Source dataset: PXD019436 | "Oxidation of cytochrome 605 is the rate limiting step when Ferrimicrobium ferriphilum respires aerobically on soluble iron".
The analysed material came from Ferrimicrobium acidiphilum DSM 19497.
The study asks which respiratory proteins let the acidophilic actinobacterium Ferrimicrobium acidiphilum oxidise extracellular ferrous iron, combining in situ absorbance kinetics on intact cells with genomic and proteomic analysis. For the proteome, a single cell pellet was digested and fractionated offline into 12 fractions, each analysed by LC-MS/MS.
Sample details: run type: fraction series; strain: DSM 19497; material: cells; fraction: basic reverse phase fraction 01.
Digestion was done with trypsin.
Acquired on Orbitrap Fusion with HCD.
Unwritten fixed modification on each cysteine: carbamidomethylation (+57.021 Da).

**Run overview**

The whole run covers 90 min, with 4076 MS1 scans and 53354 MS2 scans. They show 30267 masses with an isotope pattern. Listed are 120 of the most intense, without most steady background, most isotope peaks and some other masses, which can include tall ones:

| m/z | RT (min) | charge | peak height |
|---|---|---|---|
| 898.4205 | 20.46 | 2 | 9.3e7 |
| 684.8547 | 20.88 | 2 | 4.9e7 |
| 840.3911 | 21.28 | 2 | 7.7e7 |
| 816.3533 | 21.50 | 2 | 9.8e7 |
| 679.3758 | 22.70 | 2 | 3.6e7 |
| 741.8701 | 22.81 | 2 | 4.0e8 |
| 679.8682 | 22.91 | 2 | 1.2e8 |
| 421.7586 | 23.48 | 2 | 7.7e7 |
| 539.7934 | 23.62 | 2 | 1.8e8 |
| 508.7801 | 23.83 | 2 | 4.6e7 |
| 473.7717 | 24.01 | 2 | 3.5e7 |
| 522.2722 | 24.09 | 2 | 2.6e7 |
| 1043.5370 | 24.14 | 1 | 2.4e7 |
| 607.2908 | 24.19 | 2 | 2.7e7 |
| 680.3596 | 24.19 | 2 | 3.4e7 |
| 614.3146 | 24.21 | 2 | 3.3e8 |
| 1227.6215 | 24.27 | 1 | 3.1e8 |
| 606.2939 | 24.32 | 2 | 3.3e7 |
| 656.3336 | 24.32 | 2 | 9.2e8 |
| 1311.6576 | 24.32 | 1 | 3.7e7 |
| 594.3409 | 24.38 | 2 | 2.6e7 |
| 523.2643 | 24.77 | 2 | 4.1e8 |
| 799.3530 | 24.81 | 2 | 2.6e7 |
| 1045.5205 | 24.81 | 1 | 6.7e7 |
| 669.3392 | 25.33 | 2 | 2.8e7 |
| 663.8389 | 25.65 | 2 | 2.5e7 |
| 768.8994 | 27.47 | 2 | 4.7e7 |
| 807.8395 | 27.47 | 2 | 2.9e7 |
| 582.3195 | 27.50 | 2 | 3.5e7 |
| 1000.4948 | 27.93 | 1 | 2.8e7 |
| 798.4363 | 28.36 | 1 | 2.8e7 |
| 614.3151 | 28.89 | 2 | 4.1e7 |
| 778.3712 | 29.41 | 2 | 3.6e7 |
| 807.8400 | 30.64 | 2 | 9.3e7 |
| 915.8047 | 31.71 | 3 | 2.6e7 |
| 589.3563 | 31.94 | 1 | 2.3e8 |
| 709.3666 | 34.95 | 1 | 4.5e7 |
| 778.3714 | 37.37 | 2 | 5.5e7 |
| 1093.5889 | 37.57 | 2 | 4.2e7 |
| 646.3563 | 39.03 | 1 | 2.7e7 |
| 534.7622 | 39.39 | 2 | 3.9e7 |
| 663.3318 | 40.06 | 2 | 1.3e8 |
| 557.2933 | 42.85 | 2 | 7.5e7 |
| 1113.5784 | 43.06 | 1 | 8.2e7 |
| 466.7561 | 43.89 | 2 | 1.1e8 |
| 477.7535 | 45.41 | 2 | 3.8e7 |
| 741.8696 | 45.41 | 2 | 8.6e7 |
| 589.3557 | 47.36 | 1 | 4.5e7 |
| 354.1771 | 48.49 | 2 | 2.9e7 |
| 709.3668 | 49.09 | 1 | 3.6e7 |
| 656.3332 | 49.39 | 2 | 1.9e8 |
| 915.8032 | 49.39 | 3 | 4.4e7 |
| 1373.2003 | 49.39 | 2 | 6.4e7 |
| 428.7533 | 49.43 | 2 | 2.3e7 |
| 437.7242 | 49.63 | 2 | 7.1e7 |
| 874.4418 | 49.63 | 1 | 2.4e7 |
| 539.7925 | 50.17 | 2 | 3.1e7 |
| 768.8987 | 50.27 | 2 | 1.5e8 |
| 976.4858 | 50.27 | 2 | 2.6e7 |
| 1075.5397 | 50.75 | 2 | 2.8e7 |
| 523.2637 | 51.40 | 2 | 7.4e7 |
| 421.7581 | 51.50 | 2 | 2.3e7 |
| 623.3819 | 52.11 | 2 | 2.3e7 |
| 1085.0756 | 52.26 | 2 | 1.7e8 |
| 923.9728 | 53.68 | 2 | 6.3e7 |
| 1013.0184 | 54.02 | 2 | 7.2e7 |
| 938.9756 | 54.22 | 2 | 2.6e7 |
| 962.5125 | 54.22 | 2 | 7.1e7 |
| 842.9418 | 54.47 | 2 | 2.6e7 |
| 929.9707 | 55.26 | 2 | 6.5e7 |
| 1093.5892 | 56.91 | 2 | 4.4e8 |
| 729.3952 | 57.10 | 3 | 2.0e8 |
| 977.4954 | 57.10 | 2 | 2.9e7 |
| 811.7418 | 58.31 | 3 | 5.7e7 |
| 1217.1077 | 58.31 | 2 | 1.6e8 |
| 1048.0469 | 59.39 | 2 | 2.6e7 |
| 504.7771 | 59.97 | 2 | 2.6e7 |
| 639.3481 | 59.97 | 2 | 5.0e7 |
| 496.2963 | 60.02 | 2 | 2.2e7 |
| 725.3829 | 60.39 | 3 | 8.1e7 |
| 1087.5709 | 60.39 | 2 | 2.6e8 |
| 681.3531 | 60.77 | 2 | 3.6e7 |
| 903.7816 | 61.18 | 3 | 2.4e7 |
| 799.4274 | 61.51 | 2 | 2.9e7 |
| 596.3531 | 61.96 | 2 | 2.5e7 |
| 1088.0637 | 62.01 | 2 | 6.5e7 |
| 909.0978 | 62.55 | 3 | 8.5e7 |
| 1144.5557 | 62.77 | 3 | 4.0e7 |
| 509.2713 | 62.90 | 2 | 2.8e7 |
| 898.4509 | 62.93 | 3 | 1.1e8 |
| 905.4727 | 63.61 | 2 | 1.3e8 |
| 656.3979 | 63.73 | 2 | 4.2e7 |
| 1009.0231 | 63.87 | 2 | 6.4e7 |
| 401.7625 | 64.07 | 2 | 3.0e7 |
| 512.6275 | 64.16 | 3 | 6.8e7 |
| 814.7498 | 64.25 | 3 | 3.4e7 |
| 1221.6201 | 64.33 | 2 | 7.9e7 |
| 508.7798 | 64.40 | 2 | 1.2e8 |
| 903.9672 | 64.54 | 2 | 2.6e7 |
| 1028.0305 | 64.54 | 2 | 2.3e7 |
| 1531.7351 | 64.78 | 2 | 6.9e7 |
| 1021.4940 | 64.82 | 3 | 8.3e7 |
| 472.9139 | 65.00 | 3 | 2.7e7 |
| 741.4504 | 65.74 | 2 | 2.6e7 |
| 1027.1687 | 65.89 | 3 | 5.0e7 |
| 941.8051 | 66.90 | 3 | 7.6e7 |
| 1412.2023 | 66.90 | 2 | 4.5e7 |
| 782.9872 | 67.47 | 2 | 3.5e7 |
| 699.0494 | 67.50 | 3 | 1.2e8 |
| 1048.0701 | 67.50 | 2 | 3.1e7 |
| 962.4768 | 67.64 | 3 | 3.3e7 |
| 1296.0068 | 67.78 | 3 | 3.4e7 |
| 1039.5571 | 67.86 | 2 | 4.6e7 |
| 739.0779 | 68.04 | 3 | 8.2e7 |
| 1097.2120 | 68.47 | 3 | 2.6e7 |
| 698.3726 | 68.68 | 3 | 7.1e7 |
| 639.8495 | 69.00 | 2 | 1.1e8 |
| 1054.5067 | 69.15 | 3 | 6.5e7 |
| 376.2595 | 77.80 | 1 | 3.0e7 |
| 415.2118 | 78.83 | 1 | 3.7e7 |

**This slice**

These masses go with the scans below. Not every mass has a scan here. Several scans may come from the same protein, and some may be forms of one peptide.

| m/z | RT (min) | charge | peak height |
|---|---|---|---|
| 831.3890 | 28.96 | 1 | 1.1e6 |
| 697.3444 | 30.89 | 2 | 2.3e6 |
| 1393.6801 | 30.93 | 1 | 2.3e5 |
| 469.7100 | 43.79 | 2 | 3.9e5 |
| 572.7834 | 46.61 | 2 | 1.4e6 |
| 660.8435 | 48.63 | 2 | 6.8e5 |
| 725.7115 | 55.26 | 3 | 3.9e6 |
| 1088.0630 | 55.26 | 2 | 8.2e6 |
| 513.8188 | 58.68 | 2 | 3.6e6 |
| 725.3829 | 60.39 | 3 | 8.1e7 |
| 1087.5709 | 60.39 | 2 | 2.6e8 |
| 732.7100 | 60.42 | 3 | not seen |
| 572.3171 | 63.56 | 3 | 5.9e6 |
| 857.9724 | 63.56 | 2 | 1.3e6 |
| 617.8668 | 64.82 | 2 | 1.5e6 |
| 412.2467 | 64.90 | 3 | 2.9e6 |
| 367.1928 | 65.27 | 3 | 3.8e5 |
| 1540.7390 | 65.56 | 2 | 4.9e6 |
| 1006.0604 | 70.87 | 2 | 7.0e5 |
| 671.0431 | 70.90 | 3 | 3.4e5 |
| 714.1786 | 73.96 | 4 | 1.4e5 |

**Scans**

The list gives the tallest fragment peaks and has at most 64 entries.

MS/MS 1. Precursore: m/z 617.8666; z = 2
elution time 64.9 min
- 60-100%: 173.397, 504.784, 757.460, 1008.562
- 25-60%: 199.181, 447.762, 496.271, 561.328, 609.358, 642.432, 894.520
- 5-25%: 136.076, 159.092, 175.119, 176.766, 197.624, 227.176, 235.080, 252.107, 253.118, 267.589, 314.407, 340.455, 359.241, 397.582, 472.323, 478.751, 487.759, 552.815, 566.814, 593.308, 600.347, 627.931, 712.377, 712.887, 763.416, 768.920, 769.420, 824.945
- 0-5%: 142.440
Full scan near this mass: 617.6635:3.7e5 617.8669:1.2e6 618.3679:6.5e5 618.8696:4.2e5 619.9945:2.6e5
Call: IINHDGLIALR
Estimated confidence: 0.99
From: Bacterial membrane protein YfhO (FEAC_03120, A0A0D8FXK0)
Labelled peaks: 175.12 y1 | 359.24 y3 | 472.32 y4 | 642.43 y6 | 757.46 y7 | 894.52 y8 | 447.76 y8++ | 1008.56 y9 | 504.78 y9++ | 561.33 y10++ | 227.18 b2 | 593.31 b5 | 763.42 b7 | 496.27 y9-NH3++ | 552.82 y10-NH3++ | 199.18 a2 | 609.36 parent-NH3++

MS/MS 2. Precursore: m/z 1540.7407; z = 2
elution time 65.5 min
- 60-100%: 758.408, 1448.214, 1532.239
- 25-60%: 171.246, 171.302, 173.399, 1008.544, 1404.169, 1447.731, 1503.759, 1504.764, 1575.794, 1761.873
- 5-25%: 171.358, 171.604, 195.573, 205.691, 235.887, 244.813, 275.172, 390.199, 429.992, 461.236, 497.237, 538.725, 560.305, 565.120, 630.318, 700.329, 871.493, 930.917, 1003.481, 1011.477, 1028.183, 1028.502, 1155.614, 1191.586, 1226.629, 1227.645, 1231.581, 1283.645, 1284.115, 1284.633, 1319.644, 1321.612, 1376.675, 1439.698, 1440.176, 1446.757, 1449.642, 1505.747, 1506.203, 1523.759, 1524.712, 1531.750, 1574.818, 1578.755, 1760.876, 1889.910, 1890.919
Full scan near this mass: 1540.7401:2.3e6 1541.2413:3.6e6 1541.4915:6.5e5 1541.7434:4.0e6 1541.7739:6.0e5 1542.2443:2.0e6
Call: ANGSIAN[+0.9840]ASGALYEWAGGYAFHLPTVADAGK
Estimated confidence: 0.40
Other possibilities: AN[+0.9840]GSIANASGALYEWAGGYAFHLPTVADAGK - 0.35; something unlisted - 0.25
The peaks do not settle the modification site.
From: Uncharacterized protein (FEAC_09450, A0A0D8FVC6), if the peptide is right
Labelled peaks, assuming the first: 275.17 y3 | 390.20 y4 | 461.24 y5 | 560.31 y6 | 758.41 y8 | 871.49 y9 | 1008.54 y10 | 1155.61 y11 | 1446.76 y14 | 1503.76 y15 | 1574.82 y16 | 1760.88 y17 | 1889.91 y18 | 1284.12 y25++ | 1319.64 y26++ | 1448.21 y29++ | 700.33 b8 | 1028.50 b12 | 1439.70 y29-NH3++ | 497.24 b6-NH3 | 1011.48 b12-NH3 | 1531.75 parent-H2O++ | 1532.24 parent-NH3++ | 1504.76 y15 iso1 | 1890.92 y18 iso1

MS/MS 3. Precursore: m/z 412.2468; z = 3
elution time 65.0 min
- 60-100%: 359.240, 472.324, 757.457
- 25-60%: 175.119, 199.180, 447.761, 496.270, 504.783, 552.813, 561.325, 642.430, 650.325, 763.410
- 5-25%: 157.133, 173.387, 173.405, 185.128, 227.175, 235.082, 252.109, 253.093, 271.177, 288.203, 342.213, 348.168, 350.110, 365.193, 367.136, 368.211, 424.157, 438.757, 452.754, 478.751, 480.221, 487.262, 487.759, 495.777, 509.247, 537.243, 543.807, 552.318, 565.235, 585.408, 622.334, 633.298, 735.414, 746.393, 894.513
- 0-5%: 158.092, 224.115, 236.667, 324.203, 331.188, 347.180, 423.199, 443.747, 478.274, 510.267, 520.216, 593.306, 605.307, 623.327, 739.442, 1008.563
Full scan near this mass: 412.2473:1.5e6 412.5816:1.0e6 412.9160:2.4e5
The same neutral mass as scan 1, in a different charge state and at about the same time. The peaks in common include that scan's y4, y6, y7, y8, y8++, y9, y9++ and y10++.
Call: IINHDGLIALR
Estimated confidence: 0.99
From: Bacterial membrane protein YfhO (FEAC_03120, A0A0D8FXK0)
Labelled peaks: 175.12 y1 | 288.20 y2 | 359.24 y3 | 472.32 y4 | 236.67 y4++ | 585.41 y5 | 642.43 y6 | 757.46 y7 | 894.51 y8 | 447.76 y8++ | 1008.56 y9 | 504.78 y9++ | 561.33 y10++ | 227.18 b2 | 478.27 b4 | 593.31 b5 | 650.33 b6 | 763.41 b7 | 158.09 y1-NH3 | 271.18 y2-NH3 | 342.21 y3-NH3 | 739.44 y7-H2O | 495.78 y9-H2O++ | 496.27 y9-NH3++ | 552.32 y10-H2O++ | 552.81 y10-NH3++ | 633.30 b6-NH3 | 199.18 a2 | 622.33 a6 | 735.41 a7 | 157.13 int(IA-CO) | 185.13 int(IA) | 224.12 int(NH-CO) | 252.11 int(NH) | 253.09 int(HD) | 365.19 int(INH) | 367.14 int(NHD) | 423.20 int(HDGL) | 424.16 int(NHDG) | 480.22 int(INHD)

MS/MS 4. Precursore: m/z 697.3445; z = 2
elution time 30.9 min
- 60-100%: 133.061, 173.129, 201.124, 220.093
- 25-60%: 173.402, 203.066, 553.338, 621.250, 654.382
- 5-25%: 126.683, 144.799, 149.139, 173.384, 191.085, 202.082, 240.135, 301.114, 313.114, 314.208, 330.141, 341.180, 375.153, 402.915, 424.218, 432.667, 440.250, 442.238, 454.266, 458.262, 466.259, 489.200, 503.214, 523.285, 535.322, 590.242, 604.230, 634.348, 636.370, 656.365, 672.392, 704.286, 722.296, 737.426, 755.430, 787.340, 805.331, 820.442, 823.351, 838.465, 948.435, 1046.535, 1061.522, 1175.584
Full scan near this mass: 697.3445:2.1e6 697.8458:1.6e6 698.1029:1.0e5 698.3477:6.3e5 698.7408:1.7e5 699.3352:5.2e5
Call: TVLGSLTTTGDQSN
Estimated confidence: 0.99
From: Uncharacterized protein (FEAC_09450, A0A0D8FVC6)
Labelled peaks: 133.06 y1 | 220.09 y2 | 621.25 y6 | 722.30 y7 | 823.35 y8 | 201.12 b2 | 314.21 b3 | 458.26 b5 | 672.39 b7 | 1046.54 b11 | 202.08 y2-H2O | 203.07 y2-NH3 | 330.14 y3-H2O | 704.29 y7-H2O | 805.33 y8-H2O | 440.25 b5-H2O | 553.34 b6-H2O | 654.38 b7-H2O | 755.43 b8-H2O | 173.13 a2 | 301.11 int(GDQ) | 375.15 int(TTGD)

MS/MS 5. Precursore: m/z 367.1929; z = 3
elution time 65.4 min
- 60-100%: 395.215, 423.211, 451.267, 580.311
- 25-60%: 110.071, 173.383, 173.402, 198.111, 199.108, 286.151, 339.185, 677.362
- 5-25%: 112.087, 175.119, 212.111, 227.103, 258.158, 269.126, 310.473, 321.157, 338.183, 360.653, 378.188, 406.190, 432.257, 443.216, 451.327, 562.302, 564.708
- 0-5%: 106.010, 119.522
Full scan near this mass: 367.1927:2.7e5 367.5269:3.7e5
Call: REHPELYR
Estimated confidence: 0.99
From: NADH-quinone oxidoreductase subunit N (nuoN, A0A0D8FXH9)
Labelled peaks: 175.12 y1 | 338.18 y2 | 451.27 y3 | 580.31 y4 | 677.36 y5 | 339.19 y5++ | 286.15 b2 | 423.21 b3 | 212.11 b3++ | 321.16 y2-NH3 | 562.30 y4-H2O | 269.13 b2-NH3 | 258.16 a2 | 395.22 a3 | 199.11 int(PE-CO) | 227.10 int(PE) | 110.07 imm H | 112.09 imm R-NH3

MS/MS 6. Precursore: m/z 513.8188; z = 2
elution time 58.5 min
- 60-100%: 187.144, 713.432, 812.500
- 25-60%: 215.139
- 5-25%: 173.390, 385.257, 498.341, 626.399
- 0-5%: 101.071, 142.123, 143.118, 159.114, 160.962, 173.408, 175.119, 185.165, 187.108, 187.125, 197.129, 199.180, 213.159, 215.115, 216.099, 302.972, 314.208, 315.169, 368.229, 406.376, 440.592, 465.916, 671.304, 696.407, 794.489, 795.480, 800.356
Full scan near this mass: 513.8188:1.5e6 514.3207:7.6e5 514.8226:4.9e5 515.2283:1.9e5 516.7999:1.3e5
Call: TLVSQLPIR
Estimated confidence: 0.99
From: NADH-quinone oxidoreductase subunit N (nuoN, A0A0D8FXH9)
Labelled peaks: 175.12 y1 | 385.26 y3 | 498.34 y4 | 626.40 y5 | 713.43 y6 | 812.50 y7 | 215.14 b2 | 314.21 b3 | 368.23 y3-NH3 | 696.41 y6-NH3 | 794.49 y7-H2O | 795.48 y7-NH3 | 197.13 b2-H2O | 187.14 a2 | 159.11 int(VS-CO) | 185.17 int(LV-CO) | 187.11 int(VS) | 213.16 int(LV) | 216.10 int(SQ) | 315.17 int(VSQ) | 101.07 imm Q

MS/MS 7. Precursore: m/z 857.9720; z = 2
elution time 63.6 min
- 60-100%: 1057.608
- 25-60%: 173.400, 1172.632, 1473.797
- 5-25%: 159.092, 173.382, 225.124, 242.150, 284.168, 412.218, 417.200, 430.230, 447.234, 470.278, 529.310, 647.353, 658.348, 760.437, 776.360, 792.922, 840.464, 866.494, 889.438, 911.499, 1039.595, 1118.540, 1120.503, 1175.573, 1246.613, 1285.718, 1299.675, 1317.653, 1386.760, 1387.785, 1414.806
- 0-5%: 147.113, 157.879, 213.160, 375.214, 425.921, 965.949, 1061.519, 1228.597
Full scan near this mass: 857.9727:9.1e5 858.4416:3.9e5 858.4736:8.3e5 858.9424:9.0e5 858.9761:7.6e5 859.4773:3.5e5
Call: IQSTLDPSLISLYHK
Estimated confidence: 0.99
From: Bacterial membrane protein YfhO (FEAC_03120, A0A0D8FXK0)
Labelled peaks: 147.11 y1 | 447.23 y3 | 647.35 y5 | 760.44 y6 | 1057.61 y9 | 529.31 y9++ | 1172.63 y10 | 1285.72 y11 | 1386.76 y12 | 1473.80 y13 | 242.15 b2 | 430.23 b4 | 658.35 b6 | 1039.60 y9-H2O | 792.92 y14-NH3++ | 225.12 b2-NH3 | 412.22 b4-H2O | 417.20 int(STLD)

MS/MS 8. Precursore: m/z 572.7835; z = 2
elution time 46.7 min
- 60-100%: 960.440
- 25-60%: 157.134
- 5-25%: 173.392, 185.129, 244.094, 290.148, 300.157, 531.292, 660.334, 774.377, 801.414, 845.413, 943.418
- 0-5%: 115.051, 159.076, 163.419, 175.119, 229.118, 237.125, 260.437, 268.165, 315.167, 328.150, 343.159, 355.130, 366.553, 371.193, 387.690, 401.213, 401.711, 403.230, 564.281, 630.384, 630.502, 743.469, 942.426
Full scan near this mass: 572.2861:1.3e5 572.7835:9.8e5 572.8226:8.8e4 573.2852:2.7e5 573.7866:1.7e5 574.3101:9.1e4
Call: AIDANEQLDR
Estimated confidence: 0.99
From: Bacterial membrane protein YfhO (FEAC_03120, A0A0D8FXK0)
Labelled peaks: 175.12 y1 | 290.15 y2 | 403.23 y3 | 531.29 y4 | 660.33 y5 | 774.38 y6 | 387.69 y6++ | 845.41 y7 | 960.44 y8 | 185.13 b2 | 300.16 b3 | 371.19 b4 | 942.43 y8-H2O | 943.42 y8-NH3 | 157.13 a2 | 229.12 int(ID) | 244.09 int(NE)

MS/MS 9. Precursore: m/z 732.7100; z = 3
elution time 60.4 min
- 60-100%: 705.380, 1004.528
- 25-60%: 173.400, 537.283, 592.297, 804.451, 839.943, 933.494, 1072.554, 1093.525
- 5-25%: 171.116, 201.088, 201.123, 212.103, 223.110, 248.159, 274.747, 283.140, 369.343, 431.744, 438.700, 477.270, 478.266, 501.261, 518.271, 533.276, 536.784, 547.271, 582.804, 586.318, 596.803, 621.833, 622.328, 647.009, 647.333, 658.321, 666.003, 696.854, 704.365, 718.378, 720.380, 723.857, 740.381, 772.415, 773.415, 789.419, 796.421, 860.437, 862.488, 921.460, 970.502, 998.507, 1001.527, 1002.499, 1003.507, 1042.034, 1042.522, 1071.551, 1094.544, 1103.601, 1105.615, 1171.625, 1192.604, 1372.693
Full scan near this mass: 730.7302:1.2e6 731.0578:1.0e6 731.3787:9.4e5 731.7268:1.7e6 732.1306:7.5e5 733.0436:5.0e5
Call: unknown

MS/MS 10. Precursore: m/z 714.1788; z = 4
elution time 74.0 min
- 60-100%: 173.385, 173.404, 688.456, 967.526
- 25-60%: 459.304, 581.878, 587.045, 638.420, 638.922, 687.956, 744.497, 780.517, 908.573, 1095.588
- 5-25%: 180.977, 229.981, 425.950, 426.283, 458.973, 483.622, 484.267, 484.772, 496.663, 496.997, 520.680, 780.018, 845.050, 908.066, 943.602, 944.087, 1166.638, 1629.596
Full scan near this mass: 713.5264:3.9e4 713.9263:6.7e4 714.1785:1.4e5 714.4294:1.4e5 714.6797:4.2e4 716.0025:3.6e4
Call: RRPAVATLLAILVLAQAGAPFTSGFIAK picked at isotope +1
Estimated confidence: 0.90
From: NADH-quinone oxidoreductase subunit N (nuoN, A0A0D8FXH9)
Labelled peaks: 967.53 y9 | 484.27 y9++ | 1095.59 y11 | 1166.64 y12 | 581.88 b11++ | 638.42 b12++ | 425.95 b12+++ | 687.96 b13++ | 458.97 b13+++ | 744.50 b14++ | 496.66 b14+++ | 780.02 b15++ | 908.07 b18++ | 943.60 b19++ | 426.28 b12+++ iso1 | 459.30 b13+++ iso1 | 484.77 y9++ iso1 | 497.00 b14+++ iso1 | 638.92 b12++ iso1 | 688.46 b13++ iso1 | 780.52 b15++ iso1 | 908.57 b18++ iso1

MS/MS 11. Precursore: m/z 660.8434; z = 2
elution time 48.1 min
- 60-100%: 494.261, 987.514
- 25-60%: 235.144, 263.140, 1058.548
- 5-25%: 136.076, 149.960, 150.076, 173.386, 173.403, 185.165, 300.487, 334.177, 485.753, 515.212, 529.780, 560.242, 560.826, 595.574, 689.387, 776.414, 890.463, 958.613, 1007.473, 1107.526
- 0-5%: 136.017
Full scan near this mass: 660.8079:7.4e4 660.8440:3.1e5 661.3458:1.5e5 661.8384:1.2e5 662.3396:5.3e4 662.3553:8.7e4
Call: VYAPNSTDVINK
Estimated confidence: 0.90
From: Uncharacterized protein (FEAC_09450, A0A0D8FVC6)
Labelled peaks: 689.39 y6 | 776.41 y7 | 890.46 y8 | 987.51 y9 | 494.26 y9++ | 1058.55 y10 | 529.78 y10++ | 263.14 b2 | 334.18 b3 | 235.14 a2 | 515.21 int(PNSTD) | 136.08 imm Y

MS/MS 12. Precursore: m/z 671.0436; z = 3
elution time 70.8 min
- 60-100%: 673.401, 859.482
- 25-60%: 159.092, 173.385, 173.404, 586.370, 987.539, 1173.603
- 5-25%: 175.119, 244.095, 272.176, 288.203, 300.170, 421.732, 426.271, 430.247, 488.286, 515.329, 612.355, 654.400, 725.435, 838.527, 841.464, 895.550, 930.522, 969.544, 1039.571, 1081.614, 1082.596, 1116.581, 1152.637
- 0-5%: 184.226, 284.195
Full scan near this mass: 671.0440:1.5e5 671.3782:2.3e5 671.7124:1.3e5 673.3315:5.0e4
Call: WIGLLAALGEGAWSANLLR
Estimated confidence: 0.99
From: NADH-quinone oxidoreductase subunit N (nuoN, A0A0D8FXH9)
Labelled peaks: 175.12 y1 | 288.20 y2 | 515.33 y4 | 586.37 y5 | 673.40 y6 | 859.48 y7 | 430.25 y7++ | 930.52 y8 | 987.54 y9 | 1116.58 y10 | 1173.60 y11 | 300.17 b2 | 654.40 b6 | 725.44 b7 | 838.53 b8 | 895.55 b9 | 1081.61 b11 | 1152.64 b12 | 841.46 y7-H2O | 421.73 y7-NH3++ | 969.54 y9-H2O | 272.18 a2 | 244.10 int(GEG) | 159.09 imm W

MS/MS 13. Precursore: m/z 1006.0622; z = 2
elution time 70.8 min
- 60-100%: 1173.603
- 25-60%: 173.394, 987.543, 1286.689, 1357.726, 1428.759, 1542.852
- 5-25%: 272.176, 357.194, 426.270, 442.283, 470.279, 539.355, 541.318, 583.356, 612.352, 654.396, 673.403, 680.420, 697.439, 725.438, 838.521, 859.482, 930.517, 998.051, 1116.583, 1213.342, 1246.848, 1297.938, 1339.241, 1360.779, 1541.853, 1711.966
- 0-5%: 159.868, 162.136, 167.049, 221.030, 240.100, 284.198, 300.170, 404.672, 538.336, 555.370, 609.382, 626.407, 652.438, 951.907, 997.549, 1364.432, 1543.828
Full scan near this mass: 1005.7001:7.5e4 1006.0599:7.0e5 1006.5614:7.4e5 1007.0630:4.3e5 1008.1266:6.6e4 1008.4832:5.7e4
Same neutral mass as scan 12, in a different charge state and at about the same time. Shared peaks include scan 12's b7, b8, y6, y7, y8, y9, y10 and y11.
Call: WIGLLAALGEGAWSANLLR
Estimated confidence: 0.99
From: NADH-quinone oxidoreductase subunit N (nuoN, A0A0D8FXH9)
Labelled peaks: 673.40 y6 | 859.48 y7 | 930.52 y8 | 987.54 y9 | 1116.58 y10 | 1173.60 y11 | 1286.69 y12 | 1357.73 y13 | 1428.76 y14 | 1541.85 y15 | 1711.97 y17 | 300.17 b2 | 357.19 b3 | 470.28 b4 | 583.36 b5 | 654.40 b6 | 725.44 b7 | 838.52 b8 | 272.18 a2 | 442.28 a4 | 555.37 a5 | 626.41 a6 | 697.44 a7 | 997.55 parent-NH3++ | 284.20 int(IGL) | 998.05 parent-NH3++ iso1 | 1542.85 y15 iso1

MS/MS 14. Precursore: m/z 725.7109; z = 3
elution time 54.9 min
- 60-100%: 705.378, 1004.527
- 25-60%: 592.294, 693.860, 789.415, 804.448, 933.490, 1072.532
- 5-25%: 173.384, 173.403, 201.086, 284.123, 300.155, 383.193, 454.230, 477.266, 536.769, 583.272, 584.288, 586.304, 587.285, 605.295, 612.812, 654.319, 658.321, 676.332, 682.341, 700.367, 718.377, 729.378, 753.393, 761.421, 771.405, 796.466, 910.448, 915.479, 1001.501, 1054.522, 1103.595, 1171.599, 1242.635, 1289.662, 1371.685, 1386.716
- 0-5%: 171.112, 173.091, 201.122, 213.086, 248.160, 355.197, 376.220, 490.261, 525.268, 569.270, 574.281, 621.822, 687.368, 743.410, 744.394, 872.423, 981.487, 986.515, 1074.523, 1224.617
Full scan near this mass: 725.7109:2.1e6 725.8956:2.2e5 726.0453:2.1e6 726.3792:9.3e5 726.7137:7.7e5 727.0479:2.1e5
Call: LSGPYSLAPN[+0.9840]AVAEVIDTQTK
Estimated confidence: 0.98
From: Uncharacterized protein (FEAC_09450, A0A0D8FVC6)
Labelled peaks: 248.16 y2 | 376.22 y3 | 477.27 y4 | 592.29 y5 | 705.38 y6 | 804.45 y7 | 933.49 y8 | 1004.53 y9 | 1103.60 y10 | 1289.66 y12 | 1386.72 y13 | 693.86 y13++ | 729.38 y14++ | 201.12 b2 | 355.20 b4 | 605.30 b6 | 718.38 b7 | 789.42 b8 | 1001.50 b10 | 1072.53 b11 | 1171.60 b12 | 1242.64 b13 | 1371.69 b14 | 574.28 y5-H2O | 687.37 y6-H2O | 915.48 y8-H2O | 986.52 y9-H2O | 587.29 b6-H2O | 700.37 b7-H2O | 771.41 b8-H2O | 1054.52 b11-H2O | 1224.62 b13-H2O | 761.42 a8 | 171.11 int(AV) | 173.09 int(AE-CO) | 201.09 int(AE) | 213.09 int(PN[+0.9840]) | 284.12 int(APN[+0.9840]) | 300.16 int(VAE) | 383.19 int(PN[+0.9840]AV) | 454.23 int(PN[+0.9840]AVA) | 583.27 int(PN[+0.9840]AVAE)

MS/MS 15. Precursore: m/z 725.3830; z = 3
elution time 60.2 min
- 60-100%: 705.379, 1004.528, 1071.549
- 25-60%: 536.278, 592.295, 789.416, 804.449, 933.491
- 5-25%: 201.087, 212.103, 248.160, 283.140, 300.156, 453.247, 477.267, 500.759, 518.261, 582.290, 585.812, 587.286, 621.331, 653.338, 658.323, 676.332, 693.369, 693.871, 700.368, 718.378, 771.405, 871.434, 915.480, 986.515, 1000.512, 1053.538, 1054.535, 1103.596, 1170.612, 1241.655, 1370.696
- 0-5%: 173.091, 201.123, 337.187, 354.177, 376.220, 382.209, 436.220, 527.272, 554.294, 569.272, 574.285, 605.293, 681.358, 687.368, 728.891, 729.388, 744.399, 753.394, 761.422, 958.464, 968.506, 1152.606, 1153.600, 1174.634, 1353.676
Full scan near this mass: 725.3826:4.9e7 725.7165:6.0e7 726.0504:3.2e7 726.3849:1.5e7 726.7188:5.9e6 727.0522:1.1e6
Compared with scan 14, the neutral mass is about 0.98 Da lighter. The peaks in common include that scan's y3, y4, y5, y6, y7, y8, y9 and y10. Shifted by that mass: that scan's b10 to 1000.51, b11 to 1071.55, b12 to 1170.61, b13 to 1241.66, b14 to 1370.70.
Call: LSGPYSLAPNAVAEVIDTQTK
Estimated confidence: 0.99
From: Uncharacterized protein (FEAC_09450, A0A0D8FVC6)
Labelled peaks: 248.16 y2 | 376.22 y3 | 477.27 y4 | 592.30 y5 | 705.38 y6 | 804.45 y7 | 933.49 y8 | 1004.53 y9 | 1103.60 y10 | 1174.63 y11 | 693.37 y13++ | 728.89 y14++ | 201.12 b2 | 518.26 b5 | 605.29 b6 | 718.38 b7 | 789.42 b8 | 1000.51 b10 | 1071.55 b11 | 1170.61 b12 | 1241.66 b13 | 1370.70 b14 | 574.29 y5-H2O | 687.37 y6-H2O | 915.48 y8-H2O | 986.52 y9-H2O | 337.19 b4-H2O | 587.29 b6-H2O | 700.37 b7-H2O | 771.41 b8-H2O | 1053.54 b11-H2O | 1152.61 b12-H2O | 1153.60 b12-NH3 | 1353.68 b14-NH3 | 761.42 a8 | 173.09 int(AE-CO) | 201.09 int(AE) | 212.10 int(PN) | 283.14 int(APN) | 300.16 int(VAE) | 354.18 int(APNA) | 382.21 int(PNAV) | 453.25 int(PNAVA) | 582.29 int(PNAVAE) | 693.87 y13++ iso1 | 729.39 y14++ iso1 | 1054.54 b11-H2O iso1

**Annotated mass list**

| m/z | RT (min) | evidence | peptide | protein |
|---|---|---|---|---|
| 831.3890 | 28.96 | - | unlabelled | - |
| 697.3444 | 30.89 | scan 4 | TVLGSLTTTGDQSN | Uncharacterized protein (A0A0D8FVC6) |
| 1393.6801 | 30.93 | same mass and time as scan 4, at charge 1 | TVLGSLTTTGDQSN | Uncharacterized protein (A0A0D8FVC6) |
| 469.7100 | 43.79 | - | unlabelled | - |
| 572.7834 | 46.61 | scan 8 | AIDANEQLDR | Bacterial membrane protein YfhO (A0A0D8FXK0) |
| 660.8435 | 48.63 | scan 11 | VYAPNSTDVINK | Uncharacterized protein (A0A0D8FVC6) |
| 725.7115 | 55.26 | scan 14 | LSGPYSLAPN[+0.9840]AVAEVIDTQTK | Uncharacterized protein (A0A0D8FVC6) |
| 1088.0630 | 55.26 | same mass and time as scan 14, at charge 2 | LSGPYSLAPN[+0.9840]AVAEVIDTQTK | Uncharacterized protein (A0A0D8FVC6) |
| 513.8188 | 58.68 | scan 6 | TLVSQLPIR | nuoN |
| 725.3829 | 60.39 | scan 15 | LSGPYSLAPNAVAEVIDTQTK | Uncharacterized protein (A0A0D8FVC6) |
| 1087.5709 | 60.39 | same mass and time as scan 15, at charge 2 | LSGPYSLAPNAVAEVIDTQTK | Uncharacterized protein (A0A0D8FVC6) |
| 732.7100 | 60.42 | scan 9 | unlabelled | - |
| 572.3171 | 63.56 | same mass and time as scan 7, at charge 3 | IQSTLDPSLISLYHK | Bacterial membrane protein YfhO (A0A0D8FXK0) |
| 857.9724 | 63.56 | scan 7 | IQSTLDPSLISLYHK | Bacterial membrane protein YfhO (A0A0D8FXK0) |
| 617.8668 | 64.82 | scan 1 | IINHDGLIALR | Bacterial membrane protein YfhO (A0A0D8FXK0) |
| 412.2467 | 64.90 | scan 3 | IINHDGLIALR | Bacterial membrane protein YfhO (A0A0D8FXK0) |
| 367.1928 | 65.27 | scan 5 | REHPELYR | nuoN |
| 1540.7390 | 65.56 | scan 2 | ANGSIAN[+0.9840]ASGALYEWAGGYAFHLPTVADAGK (only a guess) | Uncharacterized protein (A0A0D8FVC6), if the peptide is right |
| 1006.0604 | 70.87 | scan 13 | WIGLLAALGEGAWSANLLR | nuoN |
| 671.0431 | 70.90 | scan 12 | WIGLLAALGEGAWSANLLR | nuoN |
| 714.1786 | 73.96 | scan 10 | RRPAVATLLAILVLAQAGAPFTSGFIAK picked at isotope +1 | nuoN |

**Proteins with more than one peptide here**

- Scans 1, 3, 7 and 8: 3 peptides of Bacterial membrane protein YfhO (FEAC_03120, A0A0D8FXK0). These scans cover residues 546-555, 583-597 and 818-828 of its 874 residues.
- Scans 4, 11, 14 and 15: 3 peptides of Uncharacterized protein (FEAC_09450, A0A0D8FVC6). These scans cover residues 115-149 and 162-173 of its 888 residues. Scan 2 may belong here too.
- Scans 5, 6, 10, 12 and 13: 4 peptides of NADH-quinone oxidoreductase subunit N (nuoN, A0A0D8FXH9). These scans cover residues 4-12, 44-70 and 386-413 of its 519 residues.